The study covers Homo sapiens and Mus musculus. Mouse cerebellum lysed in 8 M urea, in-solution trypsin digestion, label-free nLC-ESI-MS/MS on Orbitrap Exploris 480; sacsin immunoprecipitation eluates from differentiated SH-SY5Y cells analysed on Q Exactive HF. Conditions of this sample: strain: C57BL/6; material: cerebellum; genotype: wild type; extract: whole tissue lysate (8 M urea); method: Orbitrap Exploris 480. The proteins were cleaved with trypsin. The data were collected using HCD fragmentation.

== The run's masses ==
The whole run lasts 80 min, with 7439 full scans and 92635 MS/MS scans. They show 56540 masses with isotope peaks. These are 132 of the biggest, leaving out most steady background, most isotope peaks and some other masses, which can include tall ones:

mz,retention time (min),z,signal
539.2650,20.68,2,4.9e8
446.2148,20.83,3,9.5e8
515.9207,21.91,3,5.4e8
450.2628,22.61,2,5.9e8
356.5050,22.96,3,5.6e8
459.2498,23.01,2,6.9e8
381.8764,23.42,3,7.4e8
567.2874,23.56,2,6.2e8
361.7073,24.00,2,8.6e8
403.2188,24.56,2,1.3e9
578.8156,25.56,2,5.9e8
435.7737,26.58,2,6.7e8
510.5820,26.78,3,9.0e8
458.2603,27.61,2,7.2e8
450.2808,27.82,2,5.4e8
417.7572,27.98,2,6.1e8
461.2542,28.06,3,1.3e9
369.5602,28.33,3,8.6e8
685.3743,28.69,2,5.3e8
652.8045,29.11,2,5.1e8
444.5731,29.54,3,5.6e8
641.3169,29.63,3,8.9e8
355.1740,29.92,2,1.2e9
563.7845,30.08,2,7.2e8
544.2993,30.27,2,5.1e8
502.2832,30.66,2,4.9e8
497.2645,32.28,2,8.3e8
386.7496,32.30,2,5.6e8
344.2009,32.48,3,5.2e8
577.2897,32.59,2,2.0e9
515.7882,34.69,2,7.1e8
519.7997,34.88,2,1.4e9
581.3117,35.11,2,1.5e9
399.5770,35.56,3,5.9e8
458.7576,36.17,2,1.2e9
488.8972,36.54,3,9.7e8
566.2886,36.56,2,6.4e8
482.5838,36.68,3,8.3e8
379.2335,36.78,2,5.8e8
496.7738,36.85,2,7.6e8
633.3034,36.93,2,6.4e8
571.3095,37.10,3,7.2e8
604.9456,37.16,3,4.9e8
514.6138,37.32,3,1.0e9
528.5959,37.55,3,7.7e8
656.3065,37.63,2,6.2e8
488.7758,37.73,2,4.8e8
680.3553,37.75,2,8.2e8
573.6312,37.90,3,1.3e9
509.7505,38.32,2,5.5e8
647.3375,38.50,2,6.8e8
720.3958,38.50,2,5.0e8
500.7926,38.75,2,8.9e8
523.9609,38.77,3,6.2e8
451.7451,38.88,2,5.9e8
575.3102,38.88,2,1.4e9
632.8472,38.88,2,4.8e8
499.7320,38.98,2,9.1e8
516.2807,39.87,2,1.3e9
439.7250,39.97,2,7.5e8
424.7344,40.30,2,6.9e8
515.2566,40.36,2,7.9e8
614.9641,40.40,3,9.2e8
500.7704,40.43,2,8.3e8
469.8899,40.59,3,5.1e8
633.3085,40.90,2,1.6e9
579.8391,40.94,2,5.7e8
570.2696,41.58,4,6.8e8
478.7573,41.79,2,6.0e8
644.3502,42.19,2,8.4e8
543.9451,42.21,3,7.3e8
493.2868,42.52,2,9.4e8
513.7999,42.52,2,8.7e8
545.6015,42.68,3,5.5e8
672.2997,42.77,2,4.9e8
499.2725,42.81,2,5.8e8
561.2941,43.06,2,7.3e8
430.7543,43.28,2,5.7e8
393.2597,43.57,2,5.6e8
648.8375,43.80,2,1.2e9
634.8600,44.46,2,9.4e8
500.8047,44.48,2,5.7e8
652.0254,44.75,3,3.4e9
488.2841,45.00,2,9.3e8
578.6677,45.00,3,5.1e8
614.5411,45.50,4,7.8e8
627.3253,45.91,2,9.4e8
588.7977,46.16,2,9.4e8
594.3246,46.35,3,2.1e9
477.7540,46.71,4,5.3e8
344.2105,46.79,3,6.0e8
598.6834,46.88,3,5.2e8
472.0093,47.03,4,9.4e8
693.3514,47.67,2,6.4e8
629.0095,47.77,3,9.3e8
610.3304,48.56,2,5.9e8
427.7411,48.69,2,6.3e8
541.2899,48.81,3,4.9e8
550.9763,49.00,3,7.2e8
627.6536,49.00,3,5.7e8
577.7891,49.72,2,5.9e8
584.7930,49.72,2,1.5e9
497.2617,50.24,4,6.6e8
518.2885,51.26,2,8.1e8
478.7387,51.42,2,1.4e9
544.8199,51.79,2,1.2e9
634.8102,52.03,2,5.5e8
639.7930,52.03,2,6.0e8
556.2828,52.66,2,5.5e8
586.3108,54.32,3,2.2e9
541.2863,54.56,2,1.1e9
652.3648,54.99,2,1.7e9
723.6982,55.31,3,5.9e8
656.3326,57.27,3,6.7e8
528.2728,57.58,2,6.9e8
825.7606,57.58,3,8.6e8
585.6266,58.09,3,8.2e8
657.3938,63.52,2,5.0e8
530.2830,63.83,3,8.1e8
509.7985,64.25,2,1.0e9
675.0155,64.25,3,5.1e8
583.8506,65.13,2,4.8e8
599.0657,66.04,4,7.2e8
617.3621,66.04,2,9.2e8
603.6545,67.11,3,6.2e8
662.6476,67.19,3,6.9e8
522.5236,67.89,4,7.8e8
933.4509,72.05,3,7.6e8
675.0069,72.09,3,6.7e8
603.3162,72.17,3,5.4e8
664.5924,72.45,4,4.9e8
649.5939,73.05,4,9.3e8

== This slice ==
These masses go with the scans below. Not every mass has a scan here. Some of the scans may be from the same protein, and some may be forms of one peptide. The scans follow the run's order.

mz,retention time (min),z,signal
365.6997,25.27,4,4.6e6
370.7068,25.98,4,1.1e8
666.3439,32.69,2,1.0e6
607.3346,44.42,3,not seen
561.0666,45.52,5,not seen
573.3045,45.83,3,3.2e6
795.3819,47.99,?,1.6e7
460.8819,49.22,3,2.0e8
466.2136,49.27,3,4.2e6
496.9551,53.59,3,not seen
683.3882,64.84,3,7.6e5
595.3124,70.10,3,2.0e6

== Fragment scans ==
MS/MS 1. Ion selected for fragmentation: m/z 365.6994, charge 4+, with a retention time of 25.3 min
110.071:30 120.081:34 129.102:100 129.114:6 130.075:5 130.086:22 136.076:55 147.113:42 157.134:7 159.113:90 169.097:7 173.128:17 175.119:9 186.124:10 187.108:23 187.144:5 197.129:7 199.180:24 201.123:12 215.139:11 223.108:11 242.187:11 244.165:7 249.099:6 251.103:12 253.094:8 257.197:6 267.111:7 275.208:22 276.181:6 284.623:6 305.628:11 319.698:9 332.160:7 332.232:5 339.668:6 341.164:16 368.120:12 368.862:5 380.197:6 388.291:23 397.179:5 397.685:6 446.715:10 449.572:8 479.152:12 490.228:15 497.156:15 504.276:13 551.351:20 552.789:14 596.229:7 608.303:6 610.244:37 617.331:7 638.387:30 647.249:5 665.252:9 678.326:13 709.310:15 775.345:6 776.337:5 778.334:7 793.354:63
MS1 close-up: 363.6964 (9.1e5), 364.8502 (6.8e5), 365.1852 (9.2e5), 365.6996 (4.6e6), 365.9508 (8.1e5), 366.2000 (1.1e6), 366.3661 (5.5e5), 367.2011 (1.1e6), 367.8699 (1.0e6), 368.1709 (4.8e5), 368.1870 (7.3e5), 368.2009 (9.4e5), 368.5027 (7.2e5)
Annotated peaks:
- y(1) +K, 147.113
- y(2) +K, 275.208
- y(3) +L, 388.291
- y(4) +Y, 551.351
- y(4) 2+, 276.181
- y(5) +S, 638.387
- y(5) 2+, 319.698
- y(9) 2+, 552.789
- y(9) 3+, 368.862
- y(11) 3+ +LE, 449.572
- b(5), 608.303
- y(1)-H2O, 129.102
- y(1)-NH3, 130.086
- y(2)-H2O, 257.197
- a(2), 199.180
- int. HDD, 368.120
- H immonium, 110.071
- Y immonium, 136.076
ID: ILEHDDVSYLKK, 0.99

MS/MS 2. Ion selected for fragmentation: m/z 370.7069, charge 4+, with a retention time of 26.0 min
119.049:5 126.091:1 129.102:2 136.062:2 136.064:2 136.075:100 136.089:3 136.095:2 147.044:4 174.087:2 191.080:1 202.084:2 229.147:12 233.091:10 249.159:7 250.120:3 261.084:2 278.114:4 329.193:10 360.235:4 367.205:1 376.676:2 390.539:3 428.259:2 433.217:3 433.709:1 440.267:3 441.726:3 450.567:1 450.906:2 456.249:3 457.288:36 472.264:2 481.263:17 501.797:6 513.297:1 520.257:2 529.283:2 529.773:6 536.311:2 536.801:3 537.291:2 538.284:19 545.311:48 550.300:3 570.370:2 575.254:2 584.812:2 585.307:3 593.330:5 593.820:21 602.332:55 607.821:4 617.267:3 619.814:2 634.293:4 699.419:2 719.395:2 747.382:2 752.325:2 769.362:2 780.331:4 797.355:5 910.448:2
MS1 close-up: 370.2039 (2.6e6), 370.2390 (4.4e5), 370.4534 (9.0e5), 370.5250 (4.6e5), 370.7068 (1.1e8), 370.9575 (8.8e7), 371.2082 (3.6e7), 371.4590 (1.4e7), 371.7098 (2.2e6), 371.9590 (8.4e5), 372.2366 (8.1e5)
Annotated peaks:
- y(3) +GRK, 360.235
- y(4) +P, 457.288
- y(4) 2+, 229.147
- y(5) +L, 570.370
- y(6) +E, 699.419
- y(7) 2+ +R, 428.259
- y(8) 2+ +F, 501.797
- y(9) 2+ +S, 545.311
- y(10) 2+ +N, 602.332
- y(11) 3+ +Y, 456.249
- b(7), 910.448
- y(1)-H2O, 129.102
- y(4)-NH3, 440.267
- y(9)-H2O 2+, 536.311
- y(9)-NH3 2+, 536.801
- y(10)-H2O 2+, 593.330
- y(10)-NH3 2+, 593.820
- a(2), 249.159
- int. NS-CO, 174.087
- int. NS, 202.084
- int. YN-CO, 250.120
- int. YN, 278.114
- int. FRE, 433.217
- Y immonium, 136.075
ID: IYNSFRELPGRK, 0.99

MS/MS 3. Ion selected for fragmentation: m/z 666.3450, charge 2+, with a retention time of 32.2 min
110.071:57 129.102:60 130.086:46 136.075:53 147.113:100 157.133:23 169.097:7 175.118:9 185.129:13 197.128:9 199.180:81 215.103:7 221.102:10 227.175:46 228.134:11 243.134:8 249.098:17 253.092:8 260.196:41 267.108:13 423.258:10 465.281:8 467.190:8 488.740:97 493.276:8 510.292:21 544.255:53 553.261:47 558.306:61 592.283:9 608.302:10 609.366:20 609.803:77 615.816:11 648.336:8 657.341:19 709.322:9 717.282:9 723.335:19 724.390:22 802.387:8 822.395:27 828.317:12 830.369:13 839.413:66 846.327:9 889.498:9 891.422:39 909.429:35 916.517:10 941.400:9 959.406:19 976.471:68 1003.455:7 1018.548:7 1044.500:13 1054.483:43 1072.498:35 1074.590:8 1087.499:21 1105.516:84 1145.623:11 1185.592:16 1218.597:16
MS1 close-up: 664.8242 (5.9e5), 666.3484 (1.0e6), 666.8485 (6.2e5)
Against scan 1, this peptide measures about 128.09 Da lighter. The peaks in common include scan 1's b(5) and y(1). Moved by the same mass, divided by the ion's charge: that scan's y(3) to 260.196 (y(2) here), y(4) to 423.258 (y(3) here), y(5) to 510.292 (y(4) here), y(9) 2+ to 488.740 (y(8) 2+ here).
Annotated peaks:
- y(1) +K, 147.113
- y(2) +L, 260.196
- y(3) +Y, 423.258
- y(4) +S, 510.292
- y(5) +V, 609.366
- y(6) +D, 724.390
- y(7) +D, 839.413
- y(8) +H, 976.471
- y(8) 2+, 488.740
- y(9) +E, 1105.516
- y(9) 2+, 553.261
- y(10) +L, 1218.597
- y(10) 2+, 609.803
- b(2) +IL, 227.175
- b(4) +EH, 493.276
- b(5) +D, 608.302
- b(6) +D, 723.335
- b(7) +V, 822.395
- b(8) +S, 909.429
- b(9) +Y, 1072.498
- y(1)-H2O, 129.102
- y(1)-NH3, 130.086
- y(9)-H2O, 1087.499
- y(9)-H2O 2+, 544.255
- b(8)-H2O, 891.422
- b(9)-H2O, 1054.483
- a(2), 199.180
- a(4), 465.281
- a(9), 1044.500
- precursor-H2O 2+, 657.341
- int. DV, 215.103
- int. LE, 243.134
- int. EH-H2O, 249.098
- int. HD, 253.092
- int. EH, 267.108
- int. HDDV, 467.190
- H immonium, 110.071
- Y immonium, 136.075
ID: ILEHDDVSYLK, 0.99

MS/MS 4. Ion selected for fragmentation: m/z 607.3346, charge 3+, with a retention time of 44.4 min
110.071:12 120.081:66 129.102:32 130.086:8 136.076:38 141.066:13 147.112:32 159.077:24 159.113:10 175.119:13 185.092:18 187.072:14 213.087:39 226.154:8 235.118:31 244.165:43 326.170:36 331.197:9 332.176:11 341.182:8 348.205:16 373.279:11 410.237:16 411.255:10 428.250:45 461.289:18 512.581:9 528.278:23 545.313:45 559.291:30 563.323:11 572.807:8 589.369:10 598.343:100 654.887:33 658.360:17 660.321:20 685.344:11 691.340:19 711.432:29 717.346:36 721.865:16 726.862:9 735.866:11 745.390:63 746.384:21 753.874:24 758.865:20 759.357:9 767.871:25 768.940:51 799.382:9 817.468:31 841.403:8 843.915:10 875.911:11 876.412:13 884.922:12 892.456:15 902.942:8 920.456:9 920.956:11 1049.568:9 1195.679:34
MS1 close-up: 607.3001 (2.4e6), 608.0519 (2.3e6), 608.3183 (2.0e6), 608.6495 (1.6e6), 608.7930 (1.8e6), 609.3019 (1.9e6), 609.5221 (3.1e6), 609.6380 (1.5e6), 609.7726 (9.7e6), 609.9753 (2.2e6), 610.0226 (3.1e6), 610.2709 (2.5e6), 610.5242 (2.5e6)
Annotated peaks:
- y(1) +K, 147.112
- y(3) 2+ +GL, 159.113
- y(11), 1195.679
- y(11) 2+, 598.343
- y(12) 2+ +I, 654.887
- y(13) 2+ +I, 711.432
- y(14) 2+ +D, 768.940
- y(15) 2+ +P, 817.468
- y(15) 3+, 545.313
- b(2) +GE, 187.072
- y(1)-H2O, 129.102
- y(1)-NH3, 130.086
- a(2), 159.077
- int. PDI, 326.170
ID: GEPDIIPATRNEPIGLK, 0.90

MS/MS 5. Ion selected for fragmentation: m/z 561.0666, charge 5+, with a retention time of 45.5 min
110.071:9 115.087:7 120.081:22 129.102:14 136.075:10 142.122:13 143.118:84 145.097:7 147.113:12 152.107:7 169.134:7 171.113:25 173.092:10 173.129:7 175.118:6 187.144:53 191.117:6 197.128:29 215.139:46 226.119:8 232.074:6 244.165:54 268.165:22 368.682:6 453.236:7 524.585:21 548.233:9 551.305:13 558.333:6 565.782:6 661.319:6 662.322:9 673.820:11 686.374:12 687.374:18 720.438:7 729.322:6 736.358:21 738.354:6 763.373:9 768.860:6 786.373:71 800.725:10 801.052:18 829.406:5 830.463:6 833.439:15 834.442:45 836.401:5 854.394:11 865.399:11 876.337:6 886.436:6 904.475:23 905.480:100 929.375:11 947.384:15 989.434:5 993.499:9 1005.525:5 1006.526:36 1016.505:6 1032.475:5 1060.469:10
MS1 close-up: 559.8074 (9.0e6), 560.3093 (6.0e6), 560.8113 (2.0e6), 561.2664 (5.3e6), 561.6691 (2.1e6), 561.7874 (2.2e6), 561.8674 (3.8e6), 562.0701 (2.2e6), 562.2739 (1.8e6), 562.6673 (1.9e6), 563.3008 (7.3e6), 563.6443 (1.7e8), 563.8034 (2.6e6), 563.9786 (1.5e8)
Annotated peaks:
- y(1) +R, 175.118
- y(3) +FM, 453.236
- y(5) +PW, 736.358
- y(5) 2+, 368.682
- y(6) +E, 865.399
- y(7) +K, 993.499
- y(8) 2+ +H, 565.782
- y(10) 2+ +SE, 673.820
- y(12) 2+ +PQ, 786.373
- y(12) 3+, 524.585
- y(14) 2+ +SL, 886.436
- y(19) 3+, 800.725
- b(2) +GL, 171.113
- b(15) 2+, 836.401
- y(11)-NH3 2+, 729.322
- a(2), 143.118
- H immonium, 110.071
- F immonium, 120.081
- y(19) 3+ isotope, 801.052
ID: GLAC(+57.02)EERDVSLPQSEHKEPWFMR, 0.99
Further peaks fit a co-eluting peptide: LTAFEEAIPK (2+, m/z 559.81): y(1) 147.113, b(2) 215.139, y(2) 244.165, y(6) 686.374, y(7) 833.439, y(8) 904.475, y(9) 1005.525

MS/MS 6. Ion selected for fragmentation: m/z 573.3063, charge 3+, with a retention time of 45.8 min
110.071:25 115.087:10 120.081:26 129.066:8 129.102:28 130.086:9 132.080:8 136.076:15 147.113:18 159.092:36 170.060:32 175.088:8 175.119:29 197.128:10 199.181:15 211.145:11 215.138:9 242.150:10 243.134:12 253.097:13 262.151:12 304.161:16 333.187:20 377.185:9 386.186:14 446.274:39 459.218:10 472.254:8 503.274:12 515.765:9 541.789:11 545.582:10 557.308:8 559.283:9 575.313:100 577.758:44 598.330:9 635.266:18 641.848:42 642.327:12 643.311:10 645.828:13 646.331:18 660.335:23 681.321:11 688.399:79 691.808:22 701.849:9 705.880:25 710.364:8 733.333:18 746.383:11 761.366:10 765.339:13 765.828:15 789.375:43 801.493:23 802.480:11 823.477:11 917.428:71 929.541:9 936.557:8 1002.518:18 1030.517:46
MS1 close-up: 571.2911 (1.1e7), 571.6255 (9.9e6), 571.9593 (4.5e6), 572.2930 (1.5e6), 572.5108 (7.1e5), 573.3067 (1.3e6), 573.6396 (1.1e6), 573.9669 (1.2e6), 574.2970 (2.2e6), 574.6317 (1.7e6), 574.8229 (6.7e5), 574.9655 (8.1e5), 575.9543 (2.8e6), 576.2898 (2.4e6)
Annotated peaks:
- y(1) +R, 175.119
- y(2) +S, 262.151
- y(3) +A, 333.187
- y(4) +I, 446.274
- y(5) +E, 575.313
- y(6) +I, 688.399
- y(7) +L, 801.493
- y(8) +Q, 929.541
- b(4), 472.254
- b(5) +S, 559.283
- b(6) +T, 660.335
- b(7) +E, 789.375
- b(8) +Q, 917.428
- b(8) 2+, 459.218
- b(9) +L, 1030.517
- b(9) 2+, 515.765
- y(5)-H2O, 557.308
- b(6)-H2O, 642.327
- b(6)-NH3, 643.311
- b(7)-H2O 2+, 386.186
- a(9), 1002.518
- int. IE-CO, 215.138
- int. QL, 242.150
- int. IE, 243.134
ID: SRVESTEQLIEIASR, 0.99

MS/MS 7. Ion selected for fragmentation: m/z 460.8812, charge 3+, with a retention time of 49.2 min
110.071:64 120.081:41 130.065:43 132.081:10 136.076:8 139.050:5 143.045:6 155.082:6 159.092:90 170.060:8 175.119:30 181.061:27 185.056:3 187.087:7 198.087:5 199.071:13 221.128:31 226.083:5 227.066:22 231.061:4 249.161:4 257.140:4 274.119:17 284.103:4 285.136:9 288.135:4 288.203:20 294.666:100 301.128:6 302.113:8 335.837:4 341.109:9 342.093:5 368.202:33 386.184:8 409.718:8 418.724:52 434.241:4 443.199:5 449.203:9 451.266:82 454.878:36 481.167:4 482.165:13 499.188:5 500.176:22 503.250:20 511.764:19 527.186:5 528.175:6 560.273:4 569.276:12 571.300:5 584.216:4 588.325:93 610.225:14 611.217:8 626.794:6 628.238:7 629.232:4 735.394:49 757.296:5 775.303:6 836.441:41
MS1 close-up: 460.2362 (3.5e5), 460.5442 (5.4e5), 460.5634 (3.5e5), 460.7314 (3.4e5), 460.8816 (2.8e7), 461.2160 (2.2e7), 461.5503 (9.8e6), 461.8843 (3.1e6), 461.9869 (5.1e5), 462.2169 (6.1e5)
Annotated peaks:
- y(1) +R, 175.119
- y(2) +L, 288.203
- y(3) +Y, 451.266
- y(4) +H, 588.325
- y(4) 2+, 294.666
- y(5) +F, 735.394
- y(5) 2+, 368.202
- y(6) +T, 836.441
- y(6) 2+, 418.724
- y(7) 2+ +W, 511.764
- y(8) 2+ +D, 569.276
- y(9) 2+ +D, 626.794
- y(3)-NH3, 434.241
- y(4)-NH3, 571.300
- y(6)-H2O 2+, 409.718
- y(7)-NH3 2+, 503.250
- y(8)-H2O 2+, 560.273
- b(2)-H2O, 226.083
- b(2)-NH3, 227.066
- b(3)-H2O, 341.109
- b(3)-NH3, 342.093
- b(4)-H2O, 527.186
- b(4)-NH3, 528.175
- b(5)-H2O, 628.238
- b(6)-H2O, 775.303
- precursor-H2O 3+, 454.878
- int. DD, 231.061
- int. FH-CO, 257.140
- int. DW-CO, 274.119
- int. FH, 285.136
- int. WT, 288.135
- int. HY, 301.128
- int. DW, 302.113
- int. TFH, 386.184
- H immonium, 110.071
- F immonium, 120.081
- Y immonium, 136.076
- W immonium, 159.092
ID: QDDWTFHYLR, 0.99

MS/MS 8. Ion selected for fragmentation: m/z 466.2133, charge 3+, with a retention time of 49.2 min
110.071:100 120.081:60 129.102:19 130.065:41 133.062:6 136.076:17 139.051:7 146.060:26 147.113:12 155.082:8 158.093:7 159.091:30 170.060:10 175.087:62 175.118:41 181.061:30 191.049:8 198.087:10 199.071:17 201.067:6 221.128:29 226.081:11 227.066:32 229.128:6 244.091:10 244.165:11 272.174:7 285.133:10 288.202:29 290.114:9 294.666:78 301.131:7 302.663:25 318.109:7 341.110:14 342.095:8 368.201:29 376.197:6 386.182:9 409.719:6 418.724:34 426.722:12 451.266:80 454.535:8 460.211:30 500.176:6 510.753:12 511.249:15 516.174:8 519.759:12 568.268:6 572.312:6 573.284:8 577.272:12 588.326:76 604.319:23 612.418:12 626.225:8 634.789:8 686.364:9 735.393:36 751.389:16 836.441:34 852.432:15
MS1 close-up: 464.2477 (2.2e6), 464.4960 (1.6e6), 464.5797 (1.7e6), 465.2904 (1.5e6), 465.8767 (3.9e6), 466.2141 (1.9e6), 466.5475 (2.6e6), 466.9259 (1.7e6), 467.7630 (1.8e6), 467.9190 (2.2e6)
Against scan 7, this peptide measures about 16.00 Da heavier. Recurring here: scan 7's y(2), y(3), y(4), y(4) 2+, y(5), y(5) 2+, y(6) and y(6) 2+. Moved by the same mass, divided by the ion's charge: that scan's y(7) 2+ to 519.759, y(8) 2+ to 577.272, y(9) 2+ to 634.789.
Annotated peaks:
- y(1) +R, 175.118
- y(2) +L, 288.202
- y(3) +Y, 451.266
- y(4) +H, 588.326
- y(4) 2+, 294.666
- y(5) +F, 735.393
- y(5) 2+, 368.201
- y(6) +T, 836.441
- y(6) 2+, 418.724
- y(7) 2+ +W(+15.99), 519.759
- y(8) 2+ +D, 577.272
- y(9) 2+ +D, 634.789
- b(2) +QD, 244.091
- y(1)-NH3, 158.093
- y(6)-H2O 2+, 409.719
- y(7)-H2O 2+, 510.753
- y(7)-NH3 2+, 511.249
- y(8)-H2O 2+, 568.268
- b(2)-H2O, 226.081
- b(2)-NH3, 227.066
- b(3)-H2O, 341.110
- b(3)-NH3, 342.095
- precursor-H2O 3+, 460.211
- int. FH, 285.133
- int. DW(+15.99)-CO, 290.114
- int. HY, 301.131
- int. DW(+15.99), 318.109
- int. TFH, 386.182
- H immonium, 110.071
- F immonium, 120.081
- Y immonium, 136.076
- W immonium, 159.091
ID: QDDW(+15.99)TFHYLR, 0.65 / QDDWTFH(+15.99)YLR, 0.05 / something else, 0.30
The fragments leave the site open.

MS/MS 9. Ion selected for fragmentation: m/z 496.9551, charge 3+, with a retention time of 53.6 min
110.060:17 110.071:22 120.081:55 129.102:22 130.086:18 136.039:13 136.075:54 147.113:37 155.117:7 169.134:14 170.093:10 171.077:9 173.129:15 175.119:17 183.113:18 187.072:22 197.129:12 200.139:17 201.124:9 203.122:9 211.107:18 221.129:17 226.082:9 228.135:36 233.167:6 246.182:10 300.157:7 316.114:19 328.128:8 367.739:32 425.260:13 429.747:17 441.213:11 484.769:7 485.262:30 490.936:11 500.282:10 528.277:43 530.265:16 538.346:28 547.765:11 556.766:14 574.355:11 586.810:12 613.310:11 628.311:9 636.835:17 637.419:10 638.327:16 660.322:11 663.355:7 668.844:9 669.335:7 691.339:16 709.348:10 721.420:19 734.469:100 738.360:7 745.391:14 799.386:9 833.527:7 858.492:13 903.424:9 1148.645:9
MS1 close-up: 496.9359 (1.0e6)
Annotated peaks:
- y(1) +R, 175.119
- y(3) +IH, 425.260
- y(4) +I, 538.346
- y(5) +V, 637.419
- y(6) +P, 734.469
- y(6) 2+, 367.739
- y(10), 1148.645
- b(2) +LN, 228.135
- b(2)-NH3, 211.107
- a(2), 200.139
- int. LGE, 300.157
- int. GEE, 316.114
- H immonium, 110.071
ID: LNLGEEVPVIIHR, 0.99

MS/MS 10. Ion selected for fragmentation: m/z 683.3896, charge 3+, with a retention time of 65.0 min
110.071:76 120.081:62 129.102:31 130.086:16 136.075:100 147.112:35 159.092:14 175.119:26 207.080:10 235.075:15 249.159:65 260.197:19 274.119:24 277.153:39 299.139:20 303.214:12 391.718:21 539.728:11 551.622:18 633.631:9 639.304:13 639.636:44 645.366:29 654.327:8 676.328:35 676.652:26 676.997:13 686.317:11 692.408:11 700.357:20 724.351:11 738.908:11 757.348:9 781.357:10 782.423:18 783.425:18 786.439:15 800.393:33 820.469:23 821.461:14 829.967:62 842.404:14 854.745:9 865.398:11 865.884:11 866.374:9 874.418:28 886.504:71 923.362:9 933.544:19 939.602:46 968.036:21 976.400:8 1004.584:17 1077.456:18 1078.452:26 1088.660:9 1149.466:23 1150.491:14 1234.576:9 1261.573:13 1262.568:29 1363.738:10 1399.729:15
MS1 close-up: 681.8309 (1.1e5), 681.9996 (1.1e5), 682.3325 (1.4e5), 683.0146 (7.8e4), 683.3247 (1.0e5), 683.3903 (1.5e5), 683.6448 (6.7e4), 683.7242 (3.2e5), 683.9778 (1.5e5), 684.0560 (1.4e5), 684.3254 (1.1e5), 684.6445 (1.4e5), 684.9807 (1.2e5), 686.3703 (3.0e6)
Annotated peaks:
- y(1) +K, 147.112
- y(2) +I, 260.197
- y(9), 1088.660
- y(13) 2+, 786.439
- y(14) 2+ +S, 829.967
- y(15) 2+ +L, 886.504
- y(16) 2+ +Y, 968.036
- b(2) +LY, 277.153
- y(1)-H2O, 129.102
- y(1)-NH3, 130.086
- y(14)-NH3 2+, 821.461
- a(2), 249.159
- F immonium, 120.081
- Y immonium, 136.075
ID: LYLSQNQISRFPVELIK, 0.85 / something else, 0.15
Further peaks fit a co-eluting peptide: M(+15.99)SSTFIGNSTAIQELFKR (3+, m/z 682.68): y(1) 175.119, b(2) 235.075, y(2) 303.214, y(5) 692.408, y(6) 820.469, y(7) 933.544, y(8) 1004.584

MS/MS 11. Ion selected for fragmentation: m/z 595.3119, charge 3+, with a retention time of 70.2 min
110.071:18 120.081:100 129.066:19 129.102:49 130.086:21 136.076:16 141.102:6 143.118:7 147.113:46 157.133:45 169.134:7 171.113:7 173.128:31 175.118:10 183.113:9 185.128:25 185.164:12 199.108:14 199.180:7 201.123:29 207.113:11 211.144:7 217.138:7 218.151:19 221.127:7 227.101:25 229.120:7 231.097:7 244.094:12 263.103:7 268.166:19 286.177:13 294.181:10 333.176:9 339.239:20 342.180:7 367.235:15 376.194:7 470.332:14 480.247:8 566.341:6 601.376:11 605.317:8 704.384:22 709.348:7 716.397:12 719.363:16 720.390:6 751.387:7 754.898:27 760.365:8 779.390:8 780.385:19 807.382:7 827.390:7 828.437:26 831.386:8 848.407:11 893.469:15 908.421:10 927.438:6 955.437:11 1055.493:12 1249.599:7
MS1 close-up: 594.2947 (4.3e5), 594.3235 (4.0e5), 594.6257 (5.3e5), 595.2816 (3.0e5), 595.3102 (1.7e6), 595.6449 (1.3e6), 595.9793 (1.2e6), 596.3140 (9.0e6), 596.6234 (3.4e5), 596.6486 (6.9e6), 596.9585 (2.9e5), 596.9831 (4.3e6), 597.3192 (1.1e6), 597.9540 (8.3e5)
Annotated peaks:
- y(1) +K, 147.113
- y(4) +PLL, 470.332
- y(5) +M, 601.376
- y(6) +D, 716.397
- y(12) 2+, 704.384
- y(13) 2+ +T, 754.898
- y(14) 2+ +F, 828.437
- b(2) +GA, 129.066
- b(9), 955.437
- y(1)-H2O, 129.102
- y(1)-NH3, 130.086
- b(7)-H2O, 719.363
- b(8)-NH3, 807.382
- F immonium, 120.081
ID: GAFTFRGSMIDMPLLK, 0.99

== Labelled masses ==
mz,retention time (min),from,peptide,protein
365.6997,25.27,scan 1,ILEHDDVSYLKK,Gdap1l1
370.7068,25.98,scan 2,IYNSFRELPGRK,Ndufa10
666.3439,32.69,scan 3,ILEHDDVSYLK,Gdap1l1
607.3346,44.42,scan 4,GEPDIIPATRNEPIGLK,Katnb1
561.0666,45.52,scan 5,GLAC(+57.02)EERDVSLPQSEHKEPWFMR,Gdap1l1
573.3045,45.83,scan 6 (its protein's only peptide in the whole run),SRVESTEQLIEIASR,Lamc1 (rests on one peptide)
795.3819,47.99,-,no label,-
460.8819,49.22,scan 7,QDDWTFHYLR,Ndufa10
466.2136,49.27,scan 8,QDDW(+15.99)TFHYLR (uncertain),"Ndufa10, if the peptide is right"
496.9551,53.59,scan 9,LNLGEEVPVIIHR,Gdap1l1
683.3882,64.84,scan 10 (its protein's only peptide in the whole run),LYLSQNQISRFPVELIK,Amigo1 (rests on one peptide)
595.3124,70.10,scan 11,GAFTFRGSMIDMPLLK,Clybl

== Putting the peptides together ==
- Scans 1, 3, 5 and 9: 4 peptides of Ganglioside-induced differentiation-associated protein 1-like 1 (Gdap1l1, Q8VE33). These scans cover residues 72-107 and 221-232 of its 370 residues.
- Scans 2 and 7: 2 peptides of NADH dehydrogenase [ubiquinone] 1 alpha subcomplex subunit 10, mitochondrial (Ndufa10, Q99LC3). These scans cover residues 286-295 and 327-338 of its 355 residues. Scan 8 may belong here too.